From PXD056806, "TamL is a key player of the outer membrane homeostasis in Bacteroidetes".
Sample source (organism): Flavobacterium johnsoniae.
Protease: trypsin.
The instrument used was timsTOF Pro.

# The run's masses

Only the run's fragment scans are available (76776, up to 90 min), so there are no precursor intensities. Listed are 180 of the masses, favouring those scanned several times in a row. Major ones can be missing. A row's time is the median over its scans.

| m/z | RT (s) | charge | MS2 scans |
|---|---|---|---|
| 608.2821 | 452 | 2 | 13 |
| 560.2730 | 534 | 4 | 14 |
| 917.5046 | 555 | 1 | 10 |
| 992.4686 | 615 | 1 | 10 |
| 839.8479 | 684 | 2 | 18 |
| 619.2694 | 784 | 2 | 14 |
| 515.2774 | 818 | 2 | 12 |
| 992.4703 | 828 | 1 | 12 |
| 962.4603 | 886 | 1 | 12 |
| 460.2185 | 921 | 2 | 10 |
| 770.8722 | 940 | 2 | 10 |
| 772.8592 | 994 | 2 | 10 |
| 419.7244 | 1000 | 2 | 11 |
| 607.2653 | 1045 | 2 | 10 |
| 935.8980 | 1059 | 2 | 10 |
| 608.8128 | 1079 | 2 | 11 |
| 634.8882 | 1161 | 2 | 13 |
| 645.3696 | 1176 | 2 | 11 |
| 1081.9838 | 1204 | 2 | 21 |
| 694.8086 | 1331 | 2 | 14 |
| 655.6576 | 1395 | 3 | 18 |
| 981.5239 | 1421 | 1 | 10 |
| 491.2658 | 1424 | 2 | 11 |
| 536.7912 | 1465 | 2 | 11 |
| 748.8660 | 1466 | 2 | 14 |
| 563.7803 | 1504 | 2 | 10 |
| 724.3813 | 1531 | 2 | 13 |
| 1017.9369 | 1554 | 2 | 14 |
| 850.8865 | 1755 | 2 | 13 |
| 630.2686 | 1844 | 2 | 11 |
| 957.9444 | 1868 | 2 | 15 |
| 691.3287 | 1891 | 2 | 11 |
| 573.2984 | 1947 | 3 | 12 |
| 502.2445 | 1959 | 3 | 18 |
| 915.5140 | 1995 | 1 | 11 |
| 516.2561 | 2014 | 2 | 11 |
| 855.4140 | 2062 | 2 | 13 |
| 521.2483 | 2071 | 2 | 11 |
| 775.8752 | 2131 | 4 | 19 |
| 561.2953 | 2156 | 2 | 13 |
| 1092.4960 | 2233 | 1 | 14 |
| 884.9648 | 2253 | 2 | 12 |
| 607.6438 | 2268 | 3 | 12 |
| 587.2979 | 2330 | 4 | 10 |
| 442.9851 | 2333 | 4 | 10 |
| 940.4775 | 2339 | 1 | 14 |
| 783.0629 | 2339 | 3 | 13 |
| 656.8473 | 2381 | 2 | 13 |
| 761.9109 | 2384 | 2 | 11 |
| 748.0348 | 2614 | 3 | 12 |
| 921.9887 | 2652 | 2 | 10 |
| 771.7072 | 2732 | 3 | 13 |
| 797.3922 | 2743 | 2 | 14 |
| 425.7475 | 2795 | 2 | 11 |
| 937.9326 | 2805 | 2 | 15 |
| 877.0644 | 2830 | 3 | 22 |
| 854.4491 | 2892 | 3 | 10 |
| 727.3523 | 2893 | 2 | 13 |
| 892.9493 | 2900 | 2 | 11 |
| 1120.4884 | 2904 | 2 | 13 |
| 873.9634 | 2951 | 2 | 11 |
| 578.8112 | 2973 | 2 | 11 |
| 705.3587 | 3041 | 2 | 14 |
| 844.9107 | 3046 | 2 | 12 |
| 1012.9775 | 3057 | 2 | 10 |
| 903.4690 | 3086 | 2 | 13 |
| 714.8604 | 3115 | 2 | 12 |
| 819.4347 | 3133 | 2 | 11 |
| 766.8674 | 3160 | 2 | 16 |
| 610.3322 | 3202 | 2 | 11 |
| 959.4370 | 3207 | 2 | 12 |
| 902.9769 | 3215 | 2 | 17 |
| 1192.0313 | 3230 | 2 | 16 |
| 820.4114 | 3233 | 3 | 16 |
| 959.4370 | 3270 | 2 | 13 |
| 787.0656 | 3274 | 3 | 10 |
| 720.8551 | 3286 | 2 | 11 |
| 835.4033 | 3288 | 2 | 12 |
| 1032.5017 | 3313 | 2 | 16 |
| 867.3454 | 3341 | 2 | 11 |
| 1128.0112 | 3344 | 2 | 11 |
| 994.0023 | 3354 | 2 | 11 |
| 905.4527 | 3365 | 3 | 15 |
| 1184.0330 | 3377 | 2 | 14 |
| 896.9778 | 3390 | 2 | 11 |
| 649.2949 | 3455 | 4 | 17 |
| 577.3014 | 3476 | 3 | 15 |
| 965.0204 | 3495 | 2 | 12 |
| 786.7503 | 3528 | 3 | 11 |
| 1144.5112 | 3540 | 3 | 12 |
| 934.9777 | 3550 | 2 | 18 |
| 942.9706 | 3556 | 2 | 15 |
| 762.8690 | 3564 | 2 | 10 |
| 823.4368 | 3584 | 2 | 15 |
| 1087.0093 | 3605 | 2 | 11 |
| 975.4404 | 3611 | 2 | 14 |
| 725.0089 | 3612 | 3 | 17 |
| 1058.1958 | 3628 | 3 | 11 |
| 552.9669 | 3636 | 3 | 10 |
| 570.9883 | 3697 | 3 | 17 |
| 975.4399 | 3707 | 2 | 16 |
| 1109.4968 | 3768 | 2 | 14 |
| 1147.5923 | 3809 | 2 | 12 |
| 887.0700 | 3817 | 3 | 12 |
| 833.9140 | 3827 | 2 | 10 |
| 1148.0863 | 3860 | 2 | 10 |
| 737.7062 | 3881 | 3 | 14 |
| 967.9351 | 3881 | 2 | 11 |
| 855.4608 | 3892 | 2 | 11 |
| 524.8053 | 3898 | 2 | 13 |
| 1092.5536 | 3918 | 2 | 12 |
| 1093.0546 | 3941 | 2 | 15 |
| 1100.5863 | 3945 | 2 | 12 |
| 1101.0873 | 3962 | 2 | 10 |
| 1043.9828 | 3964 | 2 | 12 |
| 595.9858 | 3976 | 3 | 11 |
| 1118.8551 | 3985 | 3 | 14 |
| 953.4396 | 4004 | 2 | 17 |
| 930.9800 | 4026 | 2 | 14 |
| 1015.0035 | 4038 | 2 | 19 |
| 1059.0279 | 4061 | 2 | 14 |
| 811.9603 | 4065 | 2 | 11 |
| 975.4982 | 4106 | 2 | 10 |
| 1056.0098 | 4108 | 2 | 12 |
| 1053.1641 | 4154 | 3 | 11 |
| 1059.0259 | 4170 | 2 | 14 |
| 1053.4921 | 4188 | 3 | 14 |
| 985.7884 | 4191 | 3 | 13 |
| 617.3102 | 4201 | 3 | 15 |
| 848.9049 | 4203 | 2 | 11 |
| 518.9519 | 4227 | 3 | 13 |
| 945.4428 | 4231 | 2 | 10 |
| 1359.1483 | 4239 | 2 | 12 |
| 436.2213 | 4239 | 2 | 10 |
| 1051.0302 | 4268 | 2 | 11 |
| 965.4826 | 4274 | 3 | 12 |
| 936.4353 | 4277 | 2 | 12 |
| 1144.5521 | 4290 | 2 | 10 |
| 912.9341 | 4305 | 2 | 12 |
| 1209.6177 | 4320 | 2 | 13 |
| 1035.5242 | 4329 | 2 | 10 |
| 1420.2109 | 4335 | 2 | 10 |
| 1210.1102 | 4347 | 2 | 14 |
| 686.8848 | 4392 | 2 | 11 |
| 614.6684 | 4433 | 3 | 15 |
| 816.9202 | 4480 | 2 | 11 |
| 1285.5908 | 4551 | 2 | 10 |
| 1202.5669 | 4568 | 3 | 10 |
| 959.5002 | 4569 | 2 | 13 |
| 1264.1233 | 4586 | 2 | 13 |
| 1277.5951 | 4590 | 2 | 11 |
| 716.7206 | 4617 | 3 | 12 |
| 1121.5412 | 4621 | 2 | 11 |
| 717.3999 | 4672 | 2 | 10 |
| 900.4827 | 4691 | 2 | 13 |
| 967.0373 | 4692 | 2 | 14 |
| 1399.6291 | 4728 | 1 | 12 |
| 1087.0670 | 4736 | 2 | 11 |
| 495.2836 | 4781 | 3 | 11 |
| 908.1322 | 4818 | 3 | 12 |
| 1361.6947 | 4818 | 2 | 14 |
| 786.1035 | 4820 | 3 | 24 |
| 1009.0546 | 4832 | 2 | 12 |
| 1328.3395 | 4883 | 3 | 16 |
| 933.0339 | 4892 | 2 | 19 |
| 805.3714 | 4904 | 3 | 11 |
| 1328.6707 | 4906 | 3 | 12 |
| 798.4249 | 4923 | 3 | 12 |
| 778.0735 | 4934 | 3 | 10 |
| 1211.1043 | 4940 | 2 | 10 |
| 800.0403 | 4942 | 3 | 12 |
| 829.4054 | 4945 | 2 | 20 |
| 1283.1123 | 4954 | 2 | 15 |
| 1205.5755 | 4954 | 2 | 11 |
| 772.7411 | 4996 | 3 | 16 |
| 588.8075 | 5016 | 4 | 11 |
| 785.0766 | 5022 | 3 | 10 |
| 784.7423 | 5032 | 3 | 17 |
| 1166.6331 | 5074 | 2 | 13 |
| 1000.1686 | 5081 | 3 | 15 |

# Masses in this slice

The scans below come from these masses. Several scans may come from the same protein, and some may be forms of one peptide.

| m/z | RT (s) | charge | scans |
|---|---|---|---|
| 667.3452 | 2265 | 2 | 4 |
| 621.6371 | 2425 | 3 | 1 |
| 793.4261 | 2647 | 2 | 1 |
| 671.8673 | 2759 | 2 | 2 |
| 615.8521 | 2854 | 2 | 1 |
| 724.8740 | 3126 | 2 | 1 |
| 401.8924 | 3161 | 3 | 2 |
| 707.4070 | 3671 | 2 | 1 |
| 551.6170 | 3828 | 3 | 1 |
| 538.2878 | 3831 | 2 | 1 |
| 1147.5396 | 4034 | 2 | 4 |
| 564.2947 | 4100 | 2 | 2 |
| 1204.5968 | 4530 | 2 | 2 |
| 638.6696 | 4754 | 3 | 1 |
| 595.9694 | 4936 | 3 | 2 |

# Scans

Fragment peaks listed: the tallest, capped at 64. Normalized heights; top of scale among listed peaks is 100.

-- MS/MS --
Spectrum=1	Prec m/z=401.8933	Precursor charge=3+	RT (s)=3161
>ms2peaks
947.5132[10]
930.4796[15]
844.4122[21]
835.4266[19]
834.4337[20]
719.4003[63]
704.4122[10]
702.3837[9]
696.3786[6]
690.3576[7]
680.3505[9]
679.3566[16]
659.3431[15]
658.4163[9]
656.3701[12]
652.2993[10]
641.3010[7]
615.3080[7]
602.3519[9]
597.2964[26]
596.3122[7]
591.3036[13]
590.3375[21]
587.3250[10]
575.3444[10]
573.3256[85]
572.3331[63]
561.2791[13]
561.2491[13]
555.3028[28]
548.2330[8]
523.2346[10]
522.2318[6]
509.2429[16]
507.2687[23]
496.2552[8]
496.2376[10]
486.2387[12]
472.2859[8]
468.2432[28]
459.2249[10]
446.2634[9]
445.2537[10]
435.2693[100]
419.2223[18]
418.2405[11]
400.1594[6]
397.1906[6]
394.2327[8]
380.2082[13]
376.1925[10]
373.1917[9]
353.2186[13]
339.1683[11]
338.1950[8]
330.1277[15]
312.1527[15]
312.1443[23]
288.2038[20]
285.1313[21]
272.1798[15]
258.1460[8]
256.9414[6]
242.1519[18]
Peptide: KQLDFHFLR
Estimated confidence: near certain
Lower-ranked matches: -
Protein: Ribonuclease R (rnr, A0A1M5HMR3)
Peak assignments:
y2 288.2038
y3 435.2693
y4 572.3331
y5 719.4003
y6 834.4337
y7 947.5132
y4-NH3 555.3028
y7-NH3 930.4796
b3-NH3 353.2186
b4-NH3 468.2432
int(DFH) 400.1594

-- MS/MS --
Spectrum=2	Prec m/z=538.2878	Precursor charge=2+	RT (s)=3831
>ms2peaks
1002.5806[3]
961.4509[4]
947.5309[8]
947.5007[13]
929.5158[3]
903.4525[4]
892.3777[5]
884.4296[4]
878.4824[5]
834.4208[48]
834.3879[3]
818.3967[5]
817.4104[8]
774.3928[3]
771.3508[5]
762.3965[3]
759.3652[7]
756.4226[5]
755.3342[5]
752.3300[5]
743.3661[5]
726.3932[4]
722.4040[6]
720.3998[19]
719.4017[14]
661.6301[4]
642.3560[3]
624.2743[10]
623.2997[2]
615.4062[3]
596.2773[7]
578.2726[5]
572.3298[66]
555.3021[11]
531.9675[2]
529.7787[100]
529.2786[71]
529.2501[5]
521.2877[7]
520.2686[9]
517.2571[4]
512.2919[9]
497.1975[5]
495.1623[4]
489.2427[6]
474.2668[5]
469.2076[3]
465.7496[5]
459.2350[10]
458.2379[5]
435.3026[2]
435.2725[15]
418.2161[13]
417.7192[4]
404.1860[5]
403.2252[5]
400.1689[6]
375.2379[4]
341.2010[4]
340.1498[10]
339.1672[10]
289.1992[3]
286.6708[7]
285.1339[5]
Compared with scan 1, this peptide measures about 128.10 Da lighter. The peaks in common include scan 1's y3, y4, y5, y6 and y7.
Peptide: QLDFHFLR
Estimated confidence: near certain
Lower-ranked matches: -
Protein: Ribonuclease R (rnr, A0A1M5HMR3)
Peak assignments:
y3 435.2725
y4 572.3298
y4++ 286.6708
y5 719.4017
y6 834.4208
y6++ 417.7192
y7 947.5007
y7++ 474.2668
y4-NH3 555.3021
y6-NH3 817.4104
y7-H2O 929.5158
y7-NH3++ 465.7496
b3-H2O 339.1672
b3-NH3 340.1498
b5-H2O 623.2997
b5-NH3 624.2743
b6-NH3 771.3508
b7-NH3 884.4296
parent-H2O++ 529.2786
parent-NH3++ 529.7787
int(FH) 285.1339

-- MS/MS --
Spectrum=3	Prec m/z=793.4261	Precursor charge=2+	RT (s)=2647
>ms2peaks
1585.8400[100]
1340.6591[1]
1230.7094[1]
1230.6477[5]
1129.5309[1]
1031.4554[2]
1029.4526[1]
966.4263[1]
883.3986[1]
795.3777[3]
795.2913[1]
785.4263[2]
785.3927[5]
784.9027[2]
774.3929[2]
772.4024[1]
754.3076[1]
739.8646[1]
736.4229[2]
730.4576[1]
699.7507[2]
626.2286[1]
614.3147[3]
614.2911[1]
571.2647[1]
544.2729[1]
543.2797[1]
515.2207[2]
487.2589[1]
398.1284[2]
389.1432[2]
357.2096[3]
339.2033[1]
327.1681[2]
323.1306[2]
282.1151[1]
Peptide: DKLGEAENGDVVLVK
Estimated confidence: very likely
Lower-ranked matches: -
Protein: Ribonuclease R (rnr, A0A1M5HMR3)
Peak assignments:
b3 357.2096
b5 543.2797
b6 614.3147
b10 1029.4526
b10++ 515.2207
b12++ 614.2911
b13 1340.6591
b3-H2O 339.2033
parent-NH3++ 784.9027
parent 1585.8400

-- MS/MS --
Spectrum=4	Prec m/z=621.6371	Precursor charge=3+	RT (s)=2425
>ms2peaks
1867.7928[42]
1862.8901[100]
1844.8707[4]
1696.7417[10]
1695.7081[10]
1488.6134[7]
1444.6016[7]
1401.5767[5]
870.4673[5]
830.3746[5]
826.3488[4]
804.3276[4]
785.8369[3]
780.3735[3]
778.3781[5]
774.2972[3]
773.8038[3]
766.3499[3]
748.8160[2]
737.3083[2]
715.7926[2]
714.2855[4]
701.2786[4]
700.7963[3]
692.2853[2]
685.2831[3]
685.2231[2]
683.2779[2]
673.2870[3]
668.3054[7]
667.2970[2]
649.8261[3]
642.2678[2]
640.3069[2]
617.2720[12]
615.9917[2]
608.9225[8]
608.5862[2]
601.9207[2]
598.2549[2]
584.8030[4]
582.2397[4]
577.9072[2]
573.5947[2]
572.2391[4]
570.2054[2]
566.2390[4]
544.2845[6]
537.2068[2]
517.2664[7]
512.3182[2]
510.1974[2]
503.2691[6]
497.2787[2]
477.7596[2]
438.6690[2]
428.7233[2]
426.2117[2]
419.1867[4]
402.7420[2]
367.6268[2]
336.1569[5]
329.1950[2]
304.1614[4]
Peptide: IREIKDDYYTFDER
Estimated confidence: very likely
Lower-ranked matches: -
Protein: Ribonuclease R (rnr, A0A1M5HMR3)
Peak assignments:
y2 304.1614
y3 419.1867
y5 667.2970
y6 830.3746
b4 512.3182
b7 870.4673
b8++ 517.2664
b12++ 780.3735
b10-H2O++ 640.3069
parent 1862.8901

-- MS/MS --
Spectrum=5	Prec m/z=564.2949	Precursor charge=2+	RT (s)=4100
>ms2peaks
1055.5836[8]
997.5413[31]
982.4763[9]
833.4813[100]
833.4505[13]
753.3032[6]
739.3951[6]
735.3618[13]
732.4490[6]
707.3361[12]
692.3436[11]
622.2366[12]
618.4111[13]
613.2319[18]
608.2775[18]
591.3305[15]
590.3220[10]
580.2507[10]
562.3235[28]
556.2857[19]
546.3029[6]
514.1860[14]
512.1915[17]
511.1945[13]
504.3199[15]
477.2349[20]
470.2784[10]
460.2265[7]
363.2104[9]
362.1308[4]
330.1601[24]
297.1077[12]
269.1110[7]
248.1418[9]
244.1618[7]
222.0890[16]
Peptide: MYTDIFIPK
Estimated confidence: near certain
Lower-ranked matches: -
Protein: Ribonuclease R (rnr, A0A1M5HMR3)
Peak assignments:
y2 244.1618
y4 504.3199
y7 833.4813
b4 511.1945
int(TDIF) 477.2349

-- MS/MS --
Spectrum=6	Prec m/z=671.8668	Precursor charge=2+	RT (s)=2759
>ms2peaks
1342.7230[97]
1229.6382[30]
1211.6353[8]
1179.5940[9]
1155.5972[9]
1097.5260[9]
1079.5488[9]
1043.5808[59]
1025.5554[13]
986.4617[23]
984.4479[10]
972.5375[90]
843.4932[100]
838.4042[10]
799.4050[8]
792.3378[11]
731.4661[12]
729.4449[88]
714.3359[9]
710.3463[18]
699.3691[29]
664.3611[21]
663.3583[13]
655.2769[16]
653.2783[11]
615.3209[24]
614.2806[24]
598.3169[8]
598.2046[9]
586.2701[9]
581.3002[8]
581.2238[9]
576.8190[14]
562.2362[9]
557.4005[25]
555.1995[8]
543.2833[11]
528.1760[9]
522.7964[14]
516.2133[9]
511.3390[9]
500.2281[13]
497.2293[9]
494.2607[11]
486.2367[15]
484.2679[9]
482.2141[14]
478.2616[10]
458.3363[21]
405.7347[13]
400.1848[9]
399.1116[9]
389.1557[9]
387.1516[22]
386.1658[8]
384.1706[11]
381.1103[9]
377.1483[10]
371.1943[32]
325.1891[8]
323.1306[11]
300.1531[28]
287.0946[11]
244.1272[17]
Relative to scan 3, the neutral mass is about 243.12 Da lighter. Shifted by that mass: that scan's b5 to 300.1531 (b3 here), b6 to 371.1943 (b4 here), b13 to 1097.5260 (b11 here).
Peptide: LGEAENGDVVLVK
Estimated confidence: near certain
Lower-ranked matches: -
Protein: Ribonuclease R (rnr, A0A1M5HMR3)
Peak assignments:
y4 458.3363
y5 557.4005
y7 729.4449
y8 843.4932
y9 972.5375
y10 1043.5808
y12 1229.6382
y12++ 615.3209
b3 300.1531
b4 371.1943
b5 500.2281
b6 614.2806
b10 984.4479
b11 1097.5260
y9-NH3++ 478.2616
y10-H2O 1025.5554
y11-NH3 1155.5972
y12-H2O 1211.6353
b7-H2O 653.2783
b11-H2O 1079.5488
b12-NH3 1179.5940
parent-NH3++ 663.3583
parent 1342.7230
int(NGDV) 386.1658
int(GEAE) 387.1516

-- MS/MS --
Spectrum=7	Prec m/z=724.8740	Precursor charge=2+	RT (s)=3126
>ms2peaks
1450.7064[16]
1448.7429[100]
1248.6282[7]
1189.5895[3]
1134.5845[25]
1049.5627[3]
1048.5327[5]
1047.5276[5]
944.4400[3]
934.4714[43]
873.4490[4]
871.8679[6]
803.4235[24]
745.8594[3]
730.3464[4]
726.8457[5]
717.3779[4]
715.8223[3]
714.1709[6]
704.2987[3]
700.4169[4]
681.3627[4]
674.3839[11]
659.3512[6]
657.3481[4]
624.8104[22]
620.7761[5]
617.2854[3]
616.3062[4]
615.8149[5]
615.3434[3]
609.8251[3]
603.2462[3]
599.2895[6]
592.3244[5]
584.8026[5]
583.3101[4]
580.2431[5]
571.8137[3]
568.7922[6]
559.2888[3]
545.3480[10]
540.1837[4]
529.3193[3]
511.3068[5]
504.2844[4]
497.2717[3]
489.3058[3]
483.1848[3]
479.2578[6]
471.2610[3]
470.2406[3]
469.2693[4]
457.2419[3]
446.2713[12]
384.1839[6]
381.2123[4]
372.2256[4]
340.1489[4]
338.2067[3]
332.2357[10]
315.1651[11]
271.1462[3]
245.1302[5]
Peptide: SLNSLMEEVNGKK
Estimated confidence: near certain
Lower-ranked matches: -
Protein: Ribonuclease R (rnr, A0A1M5HMR3)
Peak assignments:
y3 332.2357
y4 446.2713
y5 545.3480
y6 674.3839
y7 803.4235
y8 934.4714
y10 1134.5845
y11 1248.6282
y11++ 624.8104
y12++ 681.3627
b3 315.1651
y6-NH3 657.3481
y10-NH3++ 559.2888
y11-H2O++ 615.8149
y11-NH3++ 616.3062
b4-H2O 384.1839
b5-H2O 497.2717
parent 1448.7429
int(LM) 245.1302

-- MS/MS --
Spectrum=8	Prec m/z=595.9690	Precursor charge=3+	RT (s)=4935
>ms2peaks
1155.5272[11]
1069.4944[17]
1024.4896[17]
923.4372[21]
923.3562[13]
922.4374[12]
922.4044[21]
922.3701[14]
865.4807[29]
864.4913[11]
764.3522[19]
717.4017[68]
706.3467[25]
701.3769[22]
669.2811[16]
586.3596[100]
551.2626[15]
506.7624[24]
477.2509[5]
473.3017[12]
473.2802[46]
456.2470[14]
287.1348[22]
Peptide: DANHLIEEFMLLANR
Estimated confidence: very likely
Lower-ranked matches: -
Protein: Ribonuclease R (rnr, A0A1M5HMR3)
Peak assignments:
y4 473.2802
y5 586.3596
y6 717.4017
y7 864.4913
b5 551.2626
b8 922.4374
b9 1069.4944

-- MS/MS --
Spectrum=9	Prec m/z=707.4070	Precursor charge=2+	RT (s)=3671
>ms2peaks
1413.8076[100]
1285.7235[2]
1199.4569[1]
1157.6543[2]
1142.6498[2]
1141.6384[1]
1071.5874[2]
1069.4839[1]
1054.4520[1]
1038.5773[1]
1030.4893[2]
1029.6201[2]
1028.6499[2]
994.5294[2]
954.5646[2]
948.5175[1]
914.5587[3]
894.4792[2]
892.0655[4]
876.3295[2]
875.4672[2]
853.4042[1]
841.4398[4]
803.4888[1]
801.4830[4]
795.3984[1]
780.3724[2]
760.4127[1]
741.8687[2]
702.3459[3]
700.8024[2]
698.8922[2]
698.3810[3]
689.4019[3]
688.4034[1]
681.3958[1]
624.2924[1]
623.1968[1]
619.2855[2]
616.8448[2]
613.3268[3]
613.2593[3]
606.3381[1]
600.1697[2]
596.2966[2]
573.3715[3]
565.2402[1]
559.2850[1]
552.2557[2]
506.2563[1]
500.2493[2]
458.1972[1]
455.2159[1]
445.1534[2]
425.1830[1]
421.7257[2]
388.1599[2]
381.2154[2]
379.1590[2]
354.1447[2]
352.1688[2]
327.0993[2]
Peptide: KEQNLIDTLAIR
Estimated confidence: very likely
Lower-ranked matches: -
Protein: Ribonuclease R (rnr, A0A1M5HMR3)
Peak assignments:
y5 573.3715
y6 688.4034
y7 801.4830
y8 914.5587
y11 1285.7235
b4 500.2493
b5 613.3268
b7 841.4398
b5-NH3 596.2966
parent-NH3++ 698.8922
parent 1413.8076

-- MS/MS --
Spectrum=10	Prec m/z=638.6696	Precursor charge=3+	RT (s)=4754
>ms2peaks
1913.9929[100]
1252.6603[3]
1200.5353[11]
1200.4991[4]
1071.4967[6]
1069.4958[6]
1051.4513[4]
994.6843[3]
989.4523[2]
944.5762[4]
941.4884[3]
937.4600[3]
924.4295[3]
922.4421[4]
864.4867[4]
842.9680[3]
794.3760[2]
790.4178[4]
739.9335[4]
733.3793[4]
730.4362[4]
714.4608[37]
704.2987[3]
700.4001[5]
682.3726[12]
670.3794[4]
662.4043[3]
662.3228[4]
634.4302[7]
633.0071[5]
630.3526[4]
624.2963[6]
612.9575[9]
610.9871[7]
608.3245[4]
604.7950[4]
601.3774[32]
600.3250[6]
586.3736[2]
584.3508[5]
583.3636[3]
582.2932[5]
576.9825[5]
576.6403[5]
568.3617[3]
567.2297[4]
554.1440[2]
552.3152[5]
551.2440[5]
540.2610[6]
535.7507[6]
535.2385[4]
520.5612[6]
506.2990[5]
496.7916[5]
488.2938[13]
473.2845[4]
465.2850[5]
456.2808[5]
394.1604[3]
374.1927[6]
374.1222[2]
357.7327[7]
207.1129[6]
Against scan 8, this peptide measures about 128.10 Da heavier. Recurring here: scan 8's b9. Shifted by that mass: scan 8's y4 to 601.3774 (y5 here), y5 to 714.4608 (y6 here).
Peptide: DANHLIEEFMLLANRK
Estimated confidence: very likely
Lower-ranked matches: -
Protein: Ribonuclease R (rnr, A0A1M5HMR3)
Peak assignments:
y4 488.2938
y5 601.3774
y6 714.4608
y6++ 357.7327
y8++ 496.7916
y11++ 682.3726
y15+++ 600.3250
b9 1069.4958
b10 1200.5353
y5-NH3 584.3508
parent 1913.9929

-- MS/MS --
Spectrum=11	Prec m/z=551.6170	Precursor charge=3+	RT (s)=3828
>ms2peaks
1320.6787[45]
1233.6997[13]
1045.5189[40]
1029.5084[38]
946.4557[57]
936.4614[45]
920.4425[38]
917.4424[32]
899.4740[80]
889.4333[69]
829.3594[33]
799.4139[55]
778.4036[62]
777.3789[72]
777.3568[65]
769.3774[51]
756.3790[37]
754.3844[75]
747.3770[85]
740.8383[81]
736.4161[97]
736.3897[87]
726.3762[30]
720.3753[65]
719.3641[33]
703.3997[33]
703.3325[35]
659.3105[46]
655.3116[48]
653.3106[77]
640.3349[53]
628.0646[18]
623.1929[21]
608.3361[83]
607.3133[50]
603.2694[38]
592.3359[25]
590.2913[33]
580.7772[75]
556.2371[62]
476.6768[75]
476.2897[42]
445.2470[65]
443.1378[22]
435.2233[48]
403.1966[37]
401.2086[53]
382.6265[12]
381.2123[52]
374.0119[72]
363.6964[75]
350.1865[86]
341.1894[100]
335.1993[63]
Peptide: VDKTYFYQNIFSK
Estimated confidence: near certain
Lower-ranked matches: -
Protein: Uncharacterized iron-regulated membrane protein (SAMN05444388_11215, A0A1M5TSN6)
Peak assignments:
y3 381.2123
y5 608.3361
y6 736.3897
y7 899.4740
y12++ 777.3789
b5 607.3133
b6 754.3844
b7 917.4424
b8 1045.5189
y4-H2O 476.2897
y6-NH3 719.3641
y8-NH3 1029.5084
b5-NH3 590.2913

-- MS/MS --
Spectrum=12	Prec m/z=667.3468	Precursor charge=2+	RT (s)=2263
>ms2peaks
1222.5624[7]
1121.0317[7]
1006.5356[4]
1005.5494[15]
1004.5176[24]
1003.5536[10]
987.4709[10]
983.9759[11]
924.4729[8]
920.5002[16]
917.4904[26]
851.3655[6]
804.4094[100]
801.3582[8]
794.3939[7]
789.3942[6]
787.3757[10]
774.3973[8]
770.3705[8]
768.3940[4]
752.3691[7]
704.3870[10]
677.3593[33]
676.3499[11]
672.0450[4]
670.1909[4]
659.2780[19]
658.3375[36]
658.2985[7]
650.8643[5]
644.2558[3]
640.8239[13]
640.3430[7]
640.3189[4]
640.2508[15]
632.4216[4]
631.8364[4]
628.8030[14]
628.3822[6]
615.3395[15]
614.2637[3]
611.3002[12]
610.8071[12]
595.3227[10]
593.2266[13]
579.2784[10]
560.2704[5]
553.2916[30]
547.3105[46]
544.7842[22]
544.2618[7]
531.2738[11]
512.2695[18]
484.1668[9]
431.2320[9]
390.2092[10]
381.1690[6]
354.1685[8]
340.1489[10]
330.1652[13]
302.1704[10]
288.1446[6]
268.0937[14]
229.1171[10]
Peptide: LDTSIQESEIAK
Estimated confidence: near certain
Lower-ranked matches: -
Protein: Ribonuclease R (rnr, A0A1M5HMR3)
Peak assignments:
y5 547.3105
y6 676.3499
y7 804.4094
y8 917.4904
y9 1004.5176
y10++ 553.2916
y11++ 610.8071
b2 229.1171
b3 330.1652
b6 658.3375
b7 787.3757
y10-NH3++ 544.7842
b5-H2O 512.2695
b6-H2O 640.3189
a3 302.1704

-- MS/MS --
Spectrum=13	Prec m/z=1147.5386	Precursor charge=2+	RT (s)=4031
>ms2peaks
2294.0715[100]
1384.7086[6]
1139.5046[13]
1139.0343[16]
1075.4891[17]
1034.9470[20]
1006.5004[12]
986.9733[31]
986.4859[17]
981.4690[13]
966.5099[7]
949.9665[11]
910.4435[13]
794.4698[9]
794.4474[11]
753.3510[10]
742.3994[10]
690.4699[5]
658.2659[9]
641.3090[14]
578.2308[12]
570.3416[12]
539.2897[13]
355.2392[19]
Peptide: LLQYYLDGGASVDEETYETK
Estimated confidence: toss-up
Lower-ranked matches: -
Protein: Ribonuclease R (rnr, A0A1M5HMR3), if the peptide is right
Peak assignments:
y5 641.3090
b3 355.2392
b6 794.4474
b8 966.5099
b9-NH3 1006.5004
parent-NH3++ 1139.0343
parent 2294.0715

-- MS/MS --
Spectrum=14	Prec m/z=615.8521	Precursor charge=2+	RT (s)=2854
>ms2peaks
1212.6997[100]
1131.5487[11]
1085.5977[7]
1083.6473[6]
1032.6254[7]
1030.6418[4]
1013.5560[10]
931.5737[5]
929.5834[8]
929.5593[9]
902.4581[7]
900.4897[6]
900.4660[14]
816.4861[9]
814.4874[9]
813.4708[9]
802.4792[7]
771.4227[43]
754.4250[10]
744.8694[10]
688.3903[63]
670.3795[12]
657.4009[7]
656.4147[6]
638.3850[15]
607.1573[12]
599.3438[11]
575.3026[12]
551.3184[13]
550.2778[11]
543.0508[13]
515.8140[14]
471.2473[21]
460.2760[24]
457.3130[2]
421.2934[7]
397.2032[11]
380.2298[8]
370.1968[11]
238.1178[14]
Peptide: EATLKLDELAK
Estimated confidence: near certain
Lower-ranked matches: -
Protein: Ribonuclease R (rnr, A0A1M5HMR3)
Peak assignments:
y4 460.2760
y5 575.3026
y6 688.3903
y7 816.4861
y8 929.5593
y9++ 515.8140
y10++ 551.3184
b7 771.4227
b8 900.4660
b9 1013.5560
y6-H2O 670.3795
y10-H2O 1083.6473
b4-H2O 397.2032
b6-H2O 638.3850
int(LDEL) 471.2473

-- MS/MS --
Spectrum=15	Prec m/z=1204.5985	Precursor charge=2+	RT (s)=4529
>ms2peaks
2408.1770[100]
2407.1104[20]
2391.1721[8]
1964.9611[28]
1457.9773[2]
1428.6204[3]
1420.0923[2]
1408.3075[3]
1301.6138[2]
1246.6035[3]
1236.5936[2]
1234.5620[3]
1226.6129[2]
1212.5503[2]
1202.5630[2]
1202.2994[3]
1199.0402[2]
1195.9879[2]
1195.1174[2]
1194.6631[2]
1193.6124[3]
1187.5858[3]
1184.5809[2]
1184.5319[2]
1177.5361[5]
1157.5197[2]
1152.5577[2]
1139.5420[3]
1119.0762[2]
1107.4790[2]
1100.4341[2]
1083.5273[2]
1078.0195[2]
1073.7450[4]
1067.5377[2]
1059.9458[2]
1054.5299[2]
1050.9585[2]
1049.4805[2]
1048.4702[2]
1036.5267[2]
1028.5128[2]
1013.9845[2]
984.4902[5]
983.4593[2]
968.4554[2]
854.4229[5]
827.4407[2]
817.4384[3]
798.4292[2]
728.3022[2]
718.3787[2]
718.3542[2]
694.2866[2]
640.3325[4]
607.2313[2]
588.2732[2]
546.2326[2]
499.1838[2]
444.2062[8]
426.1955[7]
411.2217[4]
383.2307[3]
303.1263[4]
Peptide: DNTIPVDVSITGESYVVSDEIR
Estimated confidence: very likely
Lower-ranked matches: -
Protein: Ribonuclease R (rnr, A0A1M5HMR3)
Peak assignments:
y6 718.3787
y7 817.4384
y9 1067.5377
y18 1964.9611
b4 444.2062
b6 640.3325
b8 854.4229
b10 1054.5299
y11-NH3 1236.5936
b4-H2O 426.1955
b10-H2O 1036.5267
a3 303.1263
parent 2408.1770
int(PVDV) 411.2217

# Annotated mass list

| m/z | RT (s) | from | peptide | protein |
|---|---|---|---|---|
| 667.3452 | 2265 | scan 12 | LDTSIQESEIAK | rnr |
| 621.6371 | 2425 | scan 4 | IREIKDDYYTFDER | rnr |
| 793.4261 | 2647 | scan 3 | DKLGEAENGDVVLVK | rnr |
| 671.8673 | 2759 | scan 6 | LGEAENGDVVLVK | rnr |
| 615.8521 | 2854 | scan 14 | EATLKLDELAK | rnr |
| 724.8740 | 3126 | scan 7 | SLNSLMEEVNGKK | rnr |
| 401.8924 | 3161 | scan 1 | KQLDFHFLR | rnr |
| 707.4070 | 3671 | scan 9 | KEQNLIDTLAIR | rnr |
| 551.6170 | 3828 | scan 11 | VDKTYFYQNIFSK | Uncharacterized iron-regulated membrane protein (A0A1M5TSN6) |
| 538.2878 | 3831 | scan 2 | QLDFHFLR | rnr |
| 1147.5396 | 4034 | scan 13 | LLQYYLDGGASVDEETYETK (uncertain) | rnr, if the peptide is right |
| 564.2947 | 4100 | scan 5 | MYTDIFIPK | rnr |
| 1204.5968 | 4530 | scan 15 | DNTIPVDVSITGESYVVSDEIR | rnr |
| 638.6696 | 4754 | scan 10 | DANHLIEEFMLLANRK | rnr |
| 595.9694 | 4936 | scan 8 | DANHLIEEFMLLANR | rnr |

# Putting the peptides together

- Scans 1, 2, 3, 4, 5, 6, 7, 8, 9, 10, 12, 14 and 15: 13 peptides of Ribonuclease R (rnr, A0A1M5HMR3). These scans cover residues 169-192, 245-256, 391-423, 462-477, 527-550, 671-684 and 715-723 of its 726 residues. Scan 13 may belong here too.